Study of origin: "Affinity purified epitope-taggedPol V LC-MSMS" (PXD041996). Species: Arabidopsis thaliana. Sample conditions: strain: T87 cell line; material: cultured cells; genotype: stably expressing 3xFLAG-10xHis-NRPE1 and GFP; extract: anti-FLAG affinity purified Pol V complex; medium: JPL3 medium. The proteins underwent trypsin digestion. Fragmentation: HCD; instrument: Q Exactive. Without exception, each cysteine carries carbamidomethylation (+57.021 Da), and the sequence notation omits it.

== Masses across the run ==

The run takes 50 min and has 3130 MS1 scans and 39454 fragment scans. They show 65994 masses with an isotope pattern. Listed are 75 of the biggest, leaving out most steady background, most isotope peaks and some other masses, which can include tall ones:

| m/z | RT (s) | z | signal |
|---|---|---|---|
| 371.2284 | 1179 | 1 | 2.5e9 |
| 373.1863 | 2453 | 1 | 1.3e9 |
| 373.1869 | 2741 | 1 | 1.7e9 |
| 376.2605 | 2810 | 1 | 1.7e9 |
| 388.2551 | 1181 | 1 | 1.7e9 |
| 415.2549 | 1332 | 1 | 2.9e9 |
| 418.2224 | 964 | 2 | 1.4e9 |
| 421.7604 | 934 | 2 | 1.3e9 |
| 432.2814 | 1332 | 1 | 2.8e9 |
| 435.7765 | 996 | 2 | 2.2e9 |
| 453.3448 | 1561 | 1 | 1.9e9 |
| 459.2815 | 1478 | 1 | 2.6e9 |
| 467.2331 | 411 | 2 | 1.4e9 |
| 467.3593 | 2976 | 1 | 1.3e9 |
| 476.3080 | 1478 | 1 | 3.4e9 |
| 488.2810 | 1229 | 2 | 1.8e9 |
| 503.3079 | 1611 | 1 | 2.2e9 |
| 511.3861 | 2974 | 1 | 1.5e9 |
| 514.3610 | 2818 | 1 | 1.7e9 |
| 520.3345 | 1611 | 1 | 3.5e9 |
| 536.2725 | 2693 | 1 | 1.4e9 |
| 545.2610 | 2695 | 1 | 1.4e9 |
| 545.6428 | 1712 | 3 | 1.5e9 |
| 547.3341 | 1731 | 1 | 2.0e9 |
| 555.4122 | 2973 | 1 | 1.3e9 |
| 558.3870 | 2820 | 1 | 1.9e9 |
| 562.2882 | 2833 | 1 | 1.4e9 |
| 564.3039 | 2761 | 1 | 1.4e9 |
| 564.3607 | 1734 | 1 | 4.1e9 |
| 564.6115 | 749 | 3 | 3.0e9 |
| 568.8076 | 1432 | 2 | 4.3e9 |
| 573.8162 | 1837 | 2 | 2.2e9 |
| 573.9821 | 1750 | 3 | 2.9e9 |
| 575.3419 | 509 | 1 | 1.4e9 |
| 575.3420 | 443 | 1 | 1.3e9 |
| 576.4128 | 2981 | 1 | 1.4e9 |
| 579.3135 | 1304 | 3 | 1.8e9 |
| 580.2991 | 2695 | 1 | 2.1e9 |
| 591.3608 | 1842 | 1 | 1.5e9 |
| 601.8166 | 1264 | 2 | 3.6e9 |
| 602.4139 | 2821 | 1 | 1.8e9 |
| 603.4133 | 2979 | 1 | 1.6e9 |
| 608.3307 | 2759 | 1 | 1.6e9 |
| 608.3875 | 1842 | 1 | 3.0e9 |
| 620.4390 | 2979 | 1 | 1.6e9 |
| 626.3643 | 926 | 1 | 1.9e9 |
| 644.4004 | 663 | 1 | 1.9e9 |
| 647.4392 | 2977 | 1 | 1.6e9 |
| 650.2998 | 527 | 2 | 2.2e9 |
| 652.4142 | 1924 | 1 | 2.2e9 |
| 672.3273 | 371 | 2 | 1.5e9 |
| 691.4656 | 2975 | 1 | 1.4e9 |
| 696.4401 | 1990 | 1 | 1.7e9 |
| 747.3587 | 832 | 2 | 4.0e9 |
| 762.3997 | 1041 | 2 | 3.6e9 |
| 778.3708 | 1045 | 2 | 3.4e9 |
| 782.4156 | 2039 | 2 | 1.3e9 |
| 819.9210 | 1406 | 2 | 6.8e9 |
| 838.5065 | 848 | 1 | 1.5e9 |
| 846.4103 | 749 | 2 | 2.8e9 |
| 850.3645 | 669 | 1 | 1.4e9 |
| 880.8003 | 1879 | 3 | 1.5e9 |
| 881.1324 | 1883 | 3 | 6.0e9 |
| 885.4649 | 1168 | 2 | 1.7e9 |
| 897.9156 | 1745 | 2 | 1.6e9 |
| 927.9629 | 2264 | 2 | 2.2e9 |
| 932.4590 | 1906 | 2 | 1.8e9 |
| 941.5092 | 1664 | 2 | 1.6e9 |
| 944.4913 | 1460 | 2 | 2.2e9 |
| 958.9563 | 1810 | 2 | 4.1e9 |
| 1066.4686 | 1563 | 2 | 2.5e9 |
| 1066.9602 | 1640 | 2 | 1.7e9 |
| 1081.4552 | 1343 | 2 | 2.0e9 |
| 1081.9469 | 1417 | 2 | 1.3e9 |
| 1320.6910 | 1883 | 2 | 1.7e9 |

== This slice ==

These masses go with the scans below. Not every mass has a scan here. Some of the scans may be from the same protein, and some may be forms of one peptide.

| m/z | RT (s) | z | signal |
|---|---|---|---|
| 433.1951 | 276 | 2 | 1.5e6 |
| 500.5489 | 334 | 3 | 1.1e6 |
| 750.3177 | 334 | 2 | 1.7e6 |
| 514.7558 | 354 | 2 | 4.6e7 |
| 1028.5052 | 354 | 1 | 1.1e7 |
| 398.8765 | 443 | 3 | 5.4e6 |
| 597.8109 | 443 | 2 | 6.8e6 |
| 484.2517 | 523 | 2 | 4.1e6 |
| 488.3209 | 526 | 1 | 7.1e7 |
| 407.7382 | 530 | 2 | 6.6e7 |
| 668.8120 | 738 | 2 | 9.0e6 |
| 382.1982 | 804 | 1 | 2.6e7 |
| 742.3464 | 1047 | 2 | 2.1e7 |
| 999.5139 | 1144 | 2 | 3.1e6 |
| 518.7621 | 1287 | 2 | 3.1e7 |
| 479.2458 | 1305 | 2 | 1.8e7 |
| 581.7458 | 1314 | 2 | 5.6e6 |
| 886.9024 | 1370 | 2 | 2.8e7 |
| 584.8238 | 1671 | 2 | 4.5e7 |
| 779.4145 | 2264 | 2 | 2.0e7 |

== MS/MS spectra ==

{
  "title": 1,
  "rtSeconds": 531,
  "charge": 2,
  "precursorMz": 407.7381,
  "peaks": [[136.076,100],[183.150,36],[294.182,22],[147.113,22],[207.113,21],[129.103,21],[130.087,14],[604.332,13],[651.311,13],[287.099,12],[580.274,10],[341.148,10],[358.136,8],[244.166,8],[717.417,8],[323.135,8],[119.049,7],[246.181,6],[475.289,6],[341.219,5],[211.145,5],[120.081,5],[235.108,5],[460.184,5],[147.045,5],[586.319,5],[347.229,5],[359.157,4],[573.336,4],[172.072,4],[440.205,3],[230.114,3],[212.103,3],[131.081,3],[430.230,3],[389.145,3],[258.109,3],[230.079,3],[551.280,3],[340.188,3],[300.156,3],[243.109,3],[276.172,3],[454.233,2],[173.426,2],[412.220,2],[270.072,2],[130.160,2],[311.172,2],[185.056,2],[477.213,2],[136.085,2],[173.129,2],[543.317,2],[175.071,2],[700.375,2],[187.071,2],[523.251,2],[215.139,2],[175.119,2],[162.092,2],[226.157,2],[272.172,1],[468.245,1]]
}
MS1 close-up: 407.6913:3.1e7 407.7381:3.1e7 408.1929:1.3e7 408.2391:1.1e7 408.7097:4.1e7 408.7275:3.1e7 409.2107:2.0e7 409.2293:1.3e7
Plausible peptides:
  PIEGATVK - 99%
Fragment assignments: y(1) at 147.113, y(2) at 246.181, y(3) at 347.229, y(5) at 475.289, y(6) at 604.332, y(7) at 717.417, b(2) at 211.145, b(3) at 340.188, b(5) at 468.245, y(1)-H2O at 129.103, y(1)-NH3 at 130.087, y(6)-H2O at 586.319, b(6)-H2O at 551.280, a(2) at 183.150, internal GAT-H2O at 212.103, internal GAT at 230.114, internal EGA at 258.109, internal IEG at 300.156, internal EGAT at 359.157

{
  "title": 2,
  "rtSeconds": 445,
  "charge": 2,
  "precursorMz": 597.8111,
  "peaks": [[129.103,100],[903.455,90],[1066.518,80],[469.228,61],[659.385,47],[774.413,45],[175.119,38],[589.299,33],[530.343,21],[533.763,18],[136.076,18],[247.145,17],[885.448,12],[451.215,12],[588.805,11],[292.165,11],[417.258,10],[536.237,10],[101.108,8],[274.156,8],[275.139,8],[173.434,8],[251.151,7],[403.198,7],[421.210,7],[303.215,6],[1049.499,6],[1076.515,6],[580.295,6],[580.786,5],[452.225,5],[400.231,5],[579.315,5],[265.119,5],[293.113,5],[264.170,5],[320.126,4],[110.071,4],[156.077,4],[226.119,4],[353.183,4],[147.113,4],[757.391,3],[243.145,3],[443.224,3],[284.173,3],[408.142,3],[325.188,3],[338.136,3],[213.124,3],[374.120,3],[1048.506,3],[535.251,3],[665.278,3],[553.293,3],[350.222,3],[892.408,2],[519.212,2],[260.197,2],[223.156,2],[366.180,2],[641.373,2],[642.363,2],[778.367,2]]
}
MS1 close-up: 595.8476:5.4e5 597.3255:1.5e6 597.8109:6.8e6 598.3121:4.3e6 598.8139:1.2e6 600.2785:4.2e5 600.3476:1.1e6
Plausible peptides:
  KYEDEINKR - 99%
Fragment assignments: y(1) at 175.119, y(2) at 303.215, y(3) at 417.258, y(4) at 530.343, y(5) at 659.385, y(6) at 774.413, y(7) at 903.455, y(8) at 1066.518, y(8)^2 at 533.763, b(2) at 292.165, b(3) at 421.210, b(4) at 536.237, b(5) at 665.278, b(6) at 778.367, b(7) at 892.408, y(3)-NH3 at 400.231, y(5)-H2O at 641.373, y(5)-NH3 at 642.363, y(6)-NH3 at 757.391, y(7)-H2O at 885.448, y(7)-H2O^2 at 443.224, y(8)-H2O at 1048.506, y(8)-NH3 at 1049.499, b(2)-H2O at 274.156, b(2)-NH3 at 275.139, b(3)-H2O at 403.198, b(4)-NH3 at 519.212, a(1) at 101.108, a(2) at 264.170, parent-H2O^2 at 588.805, parent-NH3^2 at 589.299, internal NK at 243.145, internal YE-CO at 265.119, internal YE at 293.113, internal EDE at 374.120, internal YED at 408.142, imm. Y at 136.076

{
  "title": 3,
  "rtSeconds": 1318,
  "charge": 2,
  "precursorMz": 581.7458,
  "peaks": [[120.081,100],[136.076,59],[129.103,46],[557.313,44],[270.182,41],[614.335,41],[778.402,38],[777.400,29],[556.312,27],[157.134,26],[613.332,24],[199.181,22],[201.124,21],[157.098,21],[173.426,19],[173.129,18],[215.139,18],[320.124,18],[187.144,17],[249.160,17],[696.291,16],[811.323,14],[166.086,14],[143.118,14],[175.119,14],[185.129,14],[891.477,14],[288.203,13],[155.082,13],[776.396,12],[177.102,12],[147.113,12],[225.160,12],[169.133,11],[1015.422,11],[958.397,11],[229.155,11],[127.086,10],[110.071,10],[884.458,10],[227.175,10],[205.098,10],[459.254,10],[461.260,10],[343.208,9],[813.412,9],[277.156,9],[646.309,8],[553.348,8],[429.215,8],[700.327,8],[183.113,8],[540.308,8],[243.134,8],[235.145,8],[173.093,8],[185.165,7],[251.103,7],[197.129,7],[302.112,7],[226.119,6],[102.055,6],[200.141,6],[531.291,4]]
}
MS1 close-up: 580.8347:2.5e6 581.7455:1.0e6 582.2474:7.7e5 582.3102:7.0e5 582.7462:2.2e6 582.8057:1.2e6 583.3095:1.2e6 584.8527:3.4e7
Plausible peptides:
  FGFDDYENR - 99%
Fragment assignments: y(1) at 175.119, y(5) at 696.291, y(6) at 811.323, y(7) at 958.397, y(8) at 1015.422, b(2) at 205.098, a(2) at 177.102, internal GFD at 320.124, imm. E at 102.055, imm. F at 120.081, imm. Y at 136.076

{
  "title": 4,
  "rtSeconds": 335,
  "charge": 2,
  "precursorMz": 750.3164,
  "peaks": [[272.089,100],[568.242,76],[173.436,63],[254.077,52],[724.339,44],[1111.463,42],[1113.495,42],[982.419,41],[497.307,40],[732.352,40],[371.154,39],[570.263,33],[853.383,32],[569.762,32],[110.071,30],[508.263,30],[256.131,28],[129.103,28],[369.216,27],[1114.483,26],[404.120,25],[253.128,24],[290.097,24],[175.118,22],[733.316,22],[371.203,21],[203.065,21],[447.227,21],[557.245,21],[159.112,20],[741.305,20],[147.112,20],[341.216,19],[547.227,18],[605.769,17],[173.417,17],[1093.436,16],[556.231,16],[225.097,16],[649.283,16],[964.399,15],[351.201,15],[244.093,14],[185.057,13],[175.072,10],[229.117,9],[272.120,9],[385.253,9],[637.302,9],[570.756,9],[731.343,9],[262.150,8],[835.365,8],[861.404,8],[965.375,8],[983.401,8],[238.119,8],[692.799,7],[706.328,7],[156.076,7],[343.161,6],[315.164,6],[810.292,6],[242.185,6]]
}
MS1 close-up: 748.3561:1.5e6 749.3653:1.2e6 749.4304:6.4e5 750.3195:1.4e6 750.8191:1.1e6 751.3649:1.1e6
Plausible peptides:
  DSSVEEESEHSHK - 99%
Fragment assignments: y(1) at 147.112, y(3) at 371.203, y(4) at 508.263, y(5) at 637.302, y(6) at 724.339, y(7) at 853.383, y(8) at 982.419, y(9) at 1111.463, y(9)^2 at 556.231, y(10)^2 at 605.769, y(11)^2 at 649.283, y(12)^2 at 692.799, b(2) at 203.065, b(3) at 290.097, y(1)-H2O at 129.103, y(6)-H2O at 706.328, y(7)-H2O at 835.365, y(8)-H2O at 964.399, y(9)-H2O^2 at 547.227, b(2)-H2O at 185.057, b(3)-H2O at 272.089, b(4)-H2O at 371.154, a(2) at 175.072, parent-H2O^2 at 741.305, internal HS at 225.097, internal VE at 229.117, imm. H at 110.071

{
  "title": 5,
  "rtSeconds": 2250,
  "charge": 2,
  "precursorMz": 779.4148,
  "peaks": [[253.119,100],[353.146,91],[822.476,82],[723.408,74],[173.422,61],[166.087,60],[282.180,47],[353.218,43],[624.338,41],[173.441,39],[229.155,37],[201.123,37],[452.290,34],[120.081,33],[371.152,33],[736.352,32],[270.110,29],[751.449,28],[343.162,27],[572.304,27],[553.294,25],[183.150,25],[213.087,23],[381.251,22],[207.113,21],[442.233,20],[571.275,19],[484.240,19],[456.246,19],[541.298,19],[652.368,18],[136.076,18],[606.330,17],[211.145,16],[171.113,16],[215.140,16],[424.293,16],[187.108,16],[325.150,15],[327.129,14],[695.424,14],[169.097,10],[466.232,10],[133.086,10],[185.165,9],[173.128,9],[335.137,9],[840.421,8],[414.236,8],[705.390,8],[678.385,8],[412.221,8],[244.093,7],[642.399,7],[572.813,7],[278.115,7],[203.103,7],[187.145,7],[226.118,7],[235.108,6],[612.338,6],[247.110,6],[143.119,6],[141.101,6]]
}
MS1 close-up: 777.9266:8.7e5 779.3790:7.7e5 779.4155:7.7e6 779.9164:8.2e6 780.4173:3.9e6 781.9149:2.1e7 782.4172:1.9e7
Plausible peptides:
  APIAVGDVVPDGTISF - 99%
Fragment assignments: y(1) at 166.087, y(2) at 253.119, y(7) at 736.352, b(2) at 169.097, b(3) at 282.180, b(4) at 353.218, b(5) at 452.290, b(7) at 624.338, b(8) at 723.408, b(9) at 822.476, y(2)-H2O at 235.108, b(7)-H2O at 606.330, b(8)-H2O at 705.390, a(2) at 141.101, a(5) at 424.293, internal PDG at 270.110, internal AVGD at 343.162, internal PIAV at 381.251, internal PDGTI at 484.240, internal PDGTIS at 571.275, imm. F at 120.081

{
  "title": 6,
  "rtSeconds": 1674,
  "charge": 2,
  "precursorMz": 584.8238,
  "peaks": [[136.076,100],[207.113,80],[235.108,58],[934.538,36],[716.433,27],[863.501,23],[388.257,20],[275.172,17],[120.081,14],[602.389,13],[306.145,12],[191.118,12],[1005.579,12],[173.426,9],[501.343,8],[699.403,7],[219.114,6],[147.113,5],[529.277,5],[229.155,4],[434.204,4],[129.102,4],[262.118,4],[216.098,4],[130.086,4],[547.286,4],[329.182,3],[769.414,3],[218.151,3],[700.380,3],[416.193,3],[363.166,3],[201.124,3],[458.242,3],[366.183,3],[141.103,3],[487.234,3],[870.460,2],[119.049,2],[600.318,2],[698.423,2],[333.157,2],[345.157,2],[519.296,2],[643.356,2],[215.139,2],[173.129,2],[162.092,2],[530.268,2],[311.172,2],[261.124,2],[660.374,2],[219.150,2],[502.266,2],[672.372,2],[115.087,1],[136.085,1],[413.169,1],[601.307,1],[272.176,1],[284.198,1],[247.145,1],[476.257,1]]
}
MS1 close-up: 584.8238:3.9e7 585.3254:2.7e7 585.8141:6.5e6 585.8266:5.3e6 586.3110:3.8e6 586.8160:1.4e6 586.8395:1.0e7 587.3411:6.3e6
Plausible peptides:
  YAAFNTLLGAK - 99%
Fragment assignments: y(1) at 147.113, y(2) at 218.151, y(3) at 275.172, y(4) at 388.257, y(5) at 501.343, y(6) at 602.389, y(7) at 716.433, y(8) at 863.501, y(9) at 934.538, y(10) at 1005.579, b(2) at 235.108, b(3) at 306.145, y(1)-H2O at 129.102, y(1)-NH3 at 130.086, y(2)-NH3 at 201.124, y(7)-H2O at 698.423, y(7)-NH3 at 699.403, a(2) at 207.113, internal AF-CO at 191.118, internal TL at 215.139, internal NT at 216.098, internal AF at 219.114, internal FN at 262.118, internal LLG at 284.198, internal NTL-H2O at 311.172, internal NTL at 329.182, internal AFN at 333.157, internal FNT-H2O at 345.157, internal FNT at 363.166, internal AFNT at 434.204, imm. F at 120.081, imm. Y at 136.076

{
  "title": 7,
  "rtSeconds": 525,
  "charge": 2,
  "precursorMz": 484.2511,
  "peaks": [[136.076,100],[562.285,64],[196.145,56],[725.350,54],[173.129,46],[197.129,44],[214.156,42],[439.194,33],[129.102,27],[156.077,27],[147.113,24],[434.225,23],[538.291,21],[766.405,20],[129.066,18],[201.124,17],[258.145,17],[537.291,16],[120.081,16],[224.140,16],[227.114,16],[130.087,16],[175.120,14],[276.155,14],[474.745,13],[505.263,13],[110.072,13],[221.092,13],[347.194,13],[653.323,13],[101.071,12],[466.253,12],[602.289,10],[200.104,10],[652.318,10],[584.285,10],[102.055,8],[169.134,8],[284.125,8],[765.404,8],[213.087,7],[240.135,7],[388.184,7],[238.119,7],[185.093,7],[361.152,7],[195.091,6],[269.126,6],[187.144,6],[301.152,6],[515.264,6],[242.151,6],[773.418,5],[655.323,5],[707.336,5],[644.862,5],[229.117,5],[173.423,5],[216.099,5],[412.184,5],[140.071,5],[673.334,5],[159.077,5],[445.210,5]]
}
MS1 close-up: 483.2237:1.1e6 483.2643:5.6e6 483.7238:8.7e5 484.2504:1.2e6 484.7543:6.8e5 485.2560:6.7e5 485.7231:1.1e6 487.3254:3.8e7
Plausible peptides:
  QIYGASAEK as its M+1 isotope - 99%
Fragment assignments: y(1) at 147.113, y(2) at 276.155, y(3) at 347.194, y(4) at 434.225, y(5) at 505.263, y(6) at 562.285, y(7) at 725.350, b(2) at 242.151, y(1)-H2O at 129.102, y(1)-NH3 at 130.087, y(2)-H2O at 258.145, y(7)-H2O at 707.336, b(2)-H2O at 224.140, b(3)-NH3 at 388.184, b(4)-NH3 at 445.210, b(5)-H2O at 515.264, b(7)-H2O at 673.334, a(1) at 101.071, a(2) at 214.156, parent-H2O^2 at 474.745, internal GA at 129.066, internal AS at 159.077, internal GAS at 216.099, internal YG at 221.092, imm. E at 102.055, imm. Y at 136.076

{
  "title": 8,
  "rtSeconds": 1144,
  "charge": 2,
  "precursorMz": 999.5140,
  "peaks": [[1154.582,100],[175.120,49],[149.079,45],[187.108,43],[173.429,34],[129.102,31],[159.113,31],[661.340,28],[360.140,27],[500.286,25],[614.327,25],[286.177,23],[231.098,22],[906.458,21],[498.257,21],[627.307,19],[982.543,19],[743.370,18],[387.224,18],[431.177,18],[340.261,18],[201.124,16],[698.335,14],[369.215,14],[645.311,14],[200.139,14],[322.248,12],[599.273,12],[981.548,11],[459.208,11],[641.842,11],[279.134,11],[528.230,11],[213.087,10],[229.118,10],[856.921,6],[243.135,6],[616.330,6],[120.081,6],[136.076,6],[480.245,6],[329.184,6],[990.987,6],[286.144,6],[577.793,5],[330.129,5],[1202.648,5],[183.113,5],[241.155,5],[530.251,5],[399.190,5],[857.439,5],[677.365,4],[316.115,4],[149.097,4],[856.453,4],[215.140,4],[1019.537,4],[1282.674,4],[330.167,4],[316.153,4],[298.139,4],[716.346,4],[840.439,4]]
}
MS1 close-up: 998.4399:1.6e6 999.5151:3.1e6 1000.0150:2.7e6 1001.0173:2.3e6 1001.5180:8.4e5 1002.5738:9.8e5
Plausible peptides:
  SVVTEEAKPNSIENPIDR - 99%
Fragment assignments: y(1) at 175.120, y(4) at 500.286, y(5) at 614.327, y(6) at 743.370, y(7) at 856.453, y(10) at 1154.582, y(10)^2 at 577.793, y(11) at 1282.674, y(11)^2 at 641.842, y(12)^2 at 677.365, y(15)^2 at 856.921, y(16)^2 at 906.458, b(2) at 187.108, b(3) at 286.177, b(4) at 387.224, b(6) at 645.311, b(7) at 716.346, b(4)-H2O at 369.215, b(5)-H2O at 498.257, b(6)-H2O at 627.307, b(7)-H2O at 698.335, a(2) at 159.113, internal VT-H2O at 183.113, internal AK at 200.139, internal VT at 201.124, internal TE-H2O at 213.087, internal IE-CO at 215.140, internal ID at 229.118, internal TE at 231.098, internal IE at 243.135, internal EAK at 329.184, internal EEA at 330.129, internal VTE at 330.167, internal TEE at 360.140, internal TEEA at 431.177, internal VTEE at 459.208

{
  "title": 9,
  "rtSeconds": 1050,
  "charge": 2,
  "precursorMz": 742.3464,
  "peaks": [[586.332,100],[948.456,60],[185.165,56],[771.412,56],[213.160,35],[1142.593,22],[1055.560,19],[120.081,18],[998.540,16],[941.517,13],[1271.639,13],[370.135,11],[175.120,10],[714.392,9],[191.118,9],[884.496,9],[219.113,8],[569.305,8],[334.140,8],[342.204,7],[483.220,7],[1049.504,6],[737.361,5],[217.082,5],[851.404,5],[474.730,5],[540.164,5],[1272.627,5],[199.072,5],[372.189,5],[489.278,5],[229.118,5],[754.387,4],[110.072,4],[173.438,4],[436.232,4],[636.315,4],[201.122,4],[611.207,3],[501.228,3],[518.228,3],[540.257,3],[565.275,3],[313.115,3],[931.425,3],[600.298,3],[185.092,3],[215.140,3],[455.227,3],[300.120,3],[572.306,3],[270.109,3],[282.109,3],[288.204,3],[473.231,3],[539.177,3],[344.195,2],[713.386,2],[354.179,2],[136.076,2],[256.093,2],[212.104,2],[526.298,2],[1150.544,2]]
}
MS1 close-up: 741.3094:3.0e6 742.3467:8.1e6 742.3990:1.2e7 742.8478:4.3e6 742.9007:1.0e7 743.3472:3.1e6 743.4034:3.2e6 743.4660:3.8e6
Plausible peptides:
  FADTTPNTAENFR - 99%
Fragment assignments: y(1) at 175.120, y(3) at 436.232, y(4) at 565.275, y(5) at 636.315, y(6) at 737.361, y(7) at 851.404, y(8) at 948.456, y(8)^2 at 474.730, y(9) at 1049.504, y(10) at 1150.544, b(2) at 219.113, b(3) at 334.140, y(8)-NH3 at 931.425, b(5)-H2O at 518.228, a(2) at 191.118, imm. F at 120.081

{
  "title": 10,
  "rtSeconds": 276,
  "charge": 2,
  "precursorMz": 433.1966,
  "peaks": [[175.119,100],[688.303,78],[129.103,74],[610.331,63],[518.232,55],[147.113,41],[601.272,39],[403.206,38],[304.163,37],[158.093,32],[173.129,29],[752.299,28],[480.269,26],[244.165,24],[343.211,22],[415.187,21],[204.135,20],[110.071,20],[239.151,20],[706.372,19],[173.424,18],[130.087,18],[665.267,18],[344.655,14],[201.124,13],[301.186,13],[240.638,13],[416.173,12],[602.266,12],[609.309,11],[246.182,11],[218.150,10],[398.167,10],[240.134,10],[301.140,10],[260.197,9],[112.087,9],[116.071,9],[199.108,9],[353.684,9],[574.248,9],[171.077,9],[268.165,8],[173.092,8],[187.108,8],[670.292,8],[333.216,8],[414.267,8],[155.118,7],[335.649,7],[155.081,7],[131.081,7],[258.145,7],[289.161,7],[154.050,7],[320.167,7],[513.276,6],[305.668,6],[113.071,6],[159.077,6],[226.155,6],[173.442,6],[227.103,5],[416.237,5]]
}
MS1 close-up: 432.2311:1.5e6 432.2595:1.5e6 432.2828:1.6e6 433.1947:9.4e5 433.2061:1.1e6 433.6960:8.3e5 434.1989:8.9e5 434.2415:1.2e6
Plausible peptides:
  LSM[+15.9949]DNNR - 99%
Fragment assignments: y(1) at 175.119, y(2) at 289.161, y(3) at 403.206, y(4) at 518.232, y(5) at 665.267, y(6) at 752.299, b(2) at 201.124, y(1)-NH3 at 158.093, y(5)-CH4SO at 601.272, y(6)-CH4SO at 688.303, a(2) at 173.129, a(3) at 320.167, imm. R-NH3 at 112.087

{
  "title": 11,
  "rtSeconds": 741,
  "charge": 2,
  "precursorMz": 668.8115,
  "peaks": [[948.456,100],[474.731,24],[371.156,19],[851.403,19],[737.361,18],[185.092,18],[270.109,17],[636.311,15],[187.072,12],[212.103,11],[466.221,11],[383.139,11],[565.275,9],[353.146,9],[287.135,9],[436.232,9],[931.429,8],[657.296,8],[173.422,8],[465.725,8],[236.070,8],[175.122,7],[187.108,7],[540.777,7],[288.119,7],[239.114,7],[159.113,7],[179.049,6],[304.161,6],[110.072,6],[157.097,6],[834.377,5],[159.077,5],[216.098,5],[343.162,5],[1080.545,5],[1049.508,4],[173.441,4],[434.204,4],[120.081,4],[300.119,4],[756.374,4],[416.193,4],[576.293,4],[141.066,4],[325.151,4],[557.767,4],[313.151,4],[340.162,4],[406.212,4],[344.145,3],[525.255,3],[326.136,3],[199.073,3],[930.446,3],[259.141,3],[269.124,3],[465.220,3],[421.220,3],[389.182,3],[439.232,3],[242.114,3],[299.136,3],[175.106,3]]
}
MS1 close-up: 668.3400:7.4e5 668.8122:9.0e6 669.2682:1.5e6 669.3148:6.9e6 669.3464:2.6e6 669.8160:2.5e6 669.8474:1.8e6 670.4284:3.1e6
Against scan 9, this peptide measures about 147.07 Da lighter. Recurring here: that scan's y(3), y(4), y(5), y(6), y(7), y(8), y(8)^2 and y(9). Shifted by that mass: that scan's b(3) to 187.072 (b(2) here).
Plausible peptides:
  ADTTPNTAENFR - 99%
Fragment assignments: y(1) at 175.122, y(3) at 436.232, y(4) at 565.275, y(5) at 636.311, y(6) at 737.361, y(7) at 851.403, y(8) at 948.456, y(8)^2 at 474.731, y(9) at 1049.508, y(9)^2 at 525.255, b(2) at 187.072, b(3) at 288.119, y(7)-NH3 at 834.377, y(8)-H2O at 930.446, y(8)-NH3 at 931.429, y(8)-H2O^2 at 465.725, y(8)-NH3^2 at 466.221, b(3)-H2O at 270.109, b(4)-H2O at 371.156, a(2) at 159.077, internal PN at 212.103, internal NT at 216.098, internal NTA-H2O at 269.124, internal NTA at 287.135, internal TPN at 313.151, imm. F at 120.081

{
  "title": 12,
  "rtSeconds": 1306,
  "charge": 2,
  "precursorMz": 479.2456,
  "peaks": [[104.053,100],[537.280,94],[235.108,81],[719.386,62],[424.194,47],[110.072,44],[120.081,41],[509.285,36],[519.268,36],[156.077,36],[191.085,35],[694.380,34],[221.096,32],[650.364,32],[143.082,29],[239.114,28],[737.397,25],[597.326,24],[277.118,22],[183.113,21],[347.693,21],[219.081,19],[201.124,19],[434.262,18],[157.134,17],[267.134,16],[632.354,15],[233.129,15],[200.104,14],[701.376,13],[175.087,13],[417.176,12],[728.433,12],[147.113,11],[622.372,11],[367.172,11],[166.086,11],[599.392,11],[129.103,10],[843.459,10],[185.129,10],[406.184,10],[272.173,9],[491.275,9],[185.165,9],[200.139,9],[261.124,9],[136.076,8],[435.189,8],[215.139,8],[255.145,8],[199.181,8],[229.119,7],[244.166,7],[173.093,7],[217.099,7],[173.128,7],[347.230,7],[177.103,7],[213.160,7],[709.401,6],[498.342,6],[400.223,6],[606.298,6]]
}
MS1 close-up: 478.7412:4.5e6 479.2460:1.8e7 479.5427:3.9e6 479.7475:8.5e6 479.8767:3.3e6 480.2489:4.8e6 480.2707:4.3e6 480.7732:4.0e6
Plausible peptides:
  HTGAGILSMA - 99%
Fragment assignments: y(2) at 221.096, b(2) at 239.114, b(4) at 367.172, b(5) at 424.194, b(6) at 537.280, b(7) at 650.364, b(8) at 737.397, b(5)-H2O at 406.184, b(6)-H2O at 519.268, b(7)-H2O at 632.354, a(6) at 509.285, a(7) at 622.372, a(8) at 709.401, internal LS-CO at 173.128, internal LS-H2O at 183.113, internal SM-CO at 191.085, internal LS at 201.124, internal SM at 219.081, imm. M at 104.053, imm. H at 110.072

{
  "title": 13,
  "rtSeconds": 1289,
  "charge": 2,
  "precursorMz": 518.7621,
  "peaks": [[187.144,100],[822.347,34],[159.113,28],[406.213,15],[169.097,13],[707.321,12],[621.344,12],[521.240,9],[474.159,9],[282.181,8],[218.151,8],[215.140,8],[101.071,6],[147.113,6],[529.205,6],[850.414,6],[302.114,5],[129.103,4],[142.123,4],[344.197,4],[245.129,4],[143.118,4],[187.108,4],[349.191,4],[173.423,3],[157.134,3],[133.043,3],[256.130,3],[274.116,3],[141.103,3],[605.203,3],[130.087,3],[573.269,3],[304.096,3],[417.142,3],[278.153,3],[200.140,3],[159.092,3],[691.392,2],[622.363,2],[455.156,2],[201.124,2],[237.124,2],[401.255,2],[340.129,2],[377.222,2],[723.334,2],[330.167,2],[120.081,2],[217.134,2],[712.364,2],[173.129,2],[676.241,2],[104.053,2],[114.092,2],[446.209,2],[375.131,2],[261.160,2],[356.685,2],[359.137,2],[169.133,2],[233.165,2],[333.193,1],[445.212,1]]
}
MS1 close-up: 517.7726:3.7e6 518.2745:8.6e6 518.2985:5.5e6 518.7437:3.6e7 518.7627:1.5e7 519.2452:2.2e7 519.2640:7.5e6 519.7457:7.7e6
Plausible peptides:
  SVNDPFVMK - 75%
  another sequence or form - 25%
Fragment assignments: y(1) at 147.113, y(2) at 278.153, y(3) at 377.222, y(5) at 621.344, y(7) at 850.414, b(2) at 187.108, y(1)-H2O at 129.103, y(1)-NH3 at 130.087, b(2)-H2O at 169.097, a(2) at 159.113, imm. M at 104.053, imm. F at 120.081

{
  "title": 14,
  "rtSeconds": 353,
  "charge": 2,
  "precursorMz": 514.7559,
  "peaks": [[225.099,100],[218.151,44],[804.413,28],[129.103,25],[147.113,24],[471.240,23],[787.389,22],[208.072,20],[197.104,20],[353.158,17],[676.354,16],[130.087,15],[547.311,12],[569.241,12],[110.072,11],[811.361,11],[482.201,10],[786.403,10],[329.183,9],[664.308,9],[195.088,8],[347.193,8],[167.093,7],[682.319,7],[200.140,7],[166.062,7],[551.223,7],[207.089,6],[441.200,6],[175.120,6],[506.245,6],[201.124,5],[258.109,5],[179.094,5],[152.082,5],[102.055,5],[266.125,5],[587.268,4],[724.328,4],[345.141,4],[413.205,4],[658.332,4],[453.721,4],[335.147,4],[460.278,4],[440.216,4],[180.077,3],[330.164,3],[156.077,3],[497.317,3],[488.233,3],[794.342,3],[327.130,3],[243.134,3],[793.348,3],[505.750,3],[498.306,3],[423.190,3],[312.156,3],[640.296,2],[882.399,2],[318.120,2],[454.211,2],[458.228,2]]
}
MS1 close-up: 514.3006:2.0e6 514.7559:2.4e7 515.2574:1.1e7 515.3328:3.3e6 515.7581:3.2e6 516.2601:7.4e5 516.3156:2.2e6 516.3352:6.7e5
Plausible peptides:
  SHQESLEAK - 99%
Fragment assignments: y(1) at 147.113, y(2) at 218.151, y(3) at 347.193, y(4) at 460.278, y(5) at 547.311, y(6) at 676.354, y(7) at 804.413, y(8)^2 at 471.240, b(2) at 225.099, b(3) at 353.158, b(4) at 482.201, b(6) at 682.319, b(7) at 811.361, b(8) at 882.399, y(1)-H2O at 129.103, y(1)-NH3 at 130.087, y(2)-H2O at 200.140, y(2)-NH3 at 201.124, y(3)-H2O at 329.183, y(3)-NH3 at 330.164, y(7)-H2O at 786.403, y(7)-NH3 at 787.389, b(2)-H2O at 207.089, b(3)-H2O at 335.147, b(5)-H2O at 551.223, b(6)-H2O at 664.308, b(7)-H2O at 793.348, b(7)-NH3 at 794.342, a(2) at 197.104, parent-H2O^2 at 505.750, parent-NH3^2 at 506.245, internal LE at 243.134, internal QE at 258.109, internal HQ at 266.125, internal QES-H2O at 327.130, internal QES at 345.141, internal QESL at 458.228, imm. E at 102.055, imm. H at 110.072

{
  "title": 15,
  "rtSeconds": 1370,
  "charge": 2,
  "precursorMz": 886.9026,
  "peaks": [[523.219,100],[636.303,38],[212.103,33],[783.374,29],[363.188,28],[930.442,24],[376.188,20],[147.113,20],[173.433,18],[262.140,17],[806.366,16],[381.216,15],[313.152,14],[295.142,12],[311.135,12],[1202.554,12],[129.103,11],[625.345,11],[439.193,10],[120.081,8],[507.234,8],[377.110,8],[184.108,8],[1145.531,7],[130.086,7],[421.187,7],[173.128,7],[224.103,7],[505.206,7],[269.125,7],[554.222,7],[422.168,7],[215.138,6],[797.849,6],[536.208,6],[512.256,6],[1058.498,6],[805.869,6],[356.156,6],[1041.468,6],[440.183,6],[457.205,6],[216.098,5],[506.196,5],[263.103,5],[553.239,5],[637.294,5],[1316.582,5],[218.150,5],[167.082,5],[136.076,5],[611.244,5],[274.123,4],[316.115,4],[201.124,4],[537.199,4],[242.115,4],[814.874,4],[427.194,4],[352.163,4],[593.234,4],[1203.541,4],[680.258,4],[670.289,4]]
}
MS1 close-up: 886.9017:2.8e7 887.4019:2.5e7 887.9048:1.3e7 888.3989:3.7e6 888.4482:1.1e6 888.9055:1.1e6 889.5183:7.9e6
Plausible peptides:
  SGPNTNGSQFFICTDK - 99%
Fragment assignments: y(1) at 147.113, y(2) at 262.140, y(3) at 363.188, y(4) at 523.219, y(5) at 636.303, y(6) at 783.374, y(7) at 930.442, y(8) at 1058.498, y(9) at 1145.531, y(10) at 1202.554, y(14)^2 at 814.874, b(3) at 242.115, b(4) at 356.156, b(5) at 457.205, y(1)-H2O at 129.103, y(1)-NH3 at 130.086, y(4)-H2O at 505.206, y(4)-NH3 at 506.196, y(8)-NH3 at 1041.468, y(14)-H2O^2 at 805.869, y(14)-NH3^2 at 806.366, b(3)-H2O at 224.103, b(5)-H2O at 439.193, b(5)-NH3 at 440.183, b(6)-H2O at 553.239, b(6)-NH3 at 554.222, b(7)-NH3 at 611.244, internal PN-CO at 184.108, internal PN at 212.103, internal NT at 216.098, internal GPN at 269.125, internal IC at 274.123, internal PNT-H2O at 295.142, internal PNT at 313.152, internal PNTN at 427.194, imm. F at 120.081

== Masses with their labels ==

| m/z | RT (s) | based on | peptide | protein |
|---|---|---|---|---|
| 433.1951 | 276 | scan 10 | LSM[+15.9949]DNNR | KRT1 of Homo sapiens (or a close relative), a contaminant |
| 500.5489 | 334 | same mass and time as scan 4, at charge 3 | DSSVEEESEHSHK | BIM2 |
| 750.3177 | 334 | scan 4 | DSSVEEESEHSHK | BIM2 |
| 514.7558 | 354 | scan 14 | SHQESLEAK | RPL10AB |
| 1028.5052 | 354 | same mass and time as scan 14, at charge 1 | SHQESLEAK | RPL10AB |
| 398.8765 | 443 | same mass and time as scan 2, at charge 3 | KYEDEINKR | KRT1 of Homo sapiens (or a close relative), a contaminant |
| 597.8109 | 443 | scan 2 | KYEDEINKR | KRT1 of Homo sapiens (or a close relative), a contaminant |
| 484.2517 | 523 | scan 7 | QIYGASAEK as its M+1 isotope | RFC3 |
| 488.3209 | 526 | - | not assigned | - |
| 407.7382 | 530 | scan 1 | PIEGATVK | AGP31 |
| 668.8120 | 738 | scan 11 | ADTTPNTAENFR | CYP18-4 |
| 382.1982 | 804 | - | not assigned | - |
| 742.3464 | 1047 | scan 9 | FADTTPNTAENFR | CYP18-4 |
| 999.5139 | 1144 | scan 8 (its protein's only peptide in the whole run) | SVVTEEAKPNSIENPIDR | EIF4E1 (rests on one peptide) |
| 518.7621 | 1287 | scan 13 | SVNDPFVMK (uncertain) | PRXIIB (or a close relative), if the peptide is right |
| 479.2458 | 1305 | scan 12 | HTGAGILSMA | CYP18-4 (or a close relative) |
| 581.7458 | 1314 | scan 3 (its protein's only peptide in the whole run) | FGFDDYENR | TK1B (rests on one peptide) |
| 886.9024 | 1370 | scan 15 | SGPNTNGSQFFICTDK | CYP18-4 |
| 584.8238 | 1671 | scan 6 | YAAFNTLLGAK | AGP31 |
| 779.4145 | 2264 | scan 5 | APIAVGDVVPDGTISF | PRXIIB |

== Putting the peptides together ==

- Scans 1 and 6: 2 peptides of Non-classical arabinogalactan protein 31 (AGP31, Q9FZA2). These scans cover residues 243-261 of its 359 residues.
- Scans 2 and 10: 2 peptides of Keratin, type II cytoskeletal 1 (KRT1, P04264, Homo sapiens), a common contaminant. These scans cover residues 269-277 and 337-343 of its 644 residues.
- Scans 9, 11, 12 and 15: 4 peptides of Peptidyl-prolyl cis-trans isomerase CYP18-4 (CYP18-4, Q42406). These scans cover residues 25-37, 99-108 and 110-125 of its 172 residues. 1 of the peptides could also come from a close relative.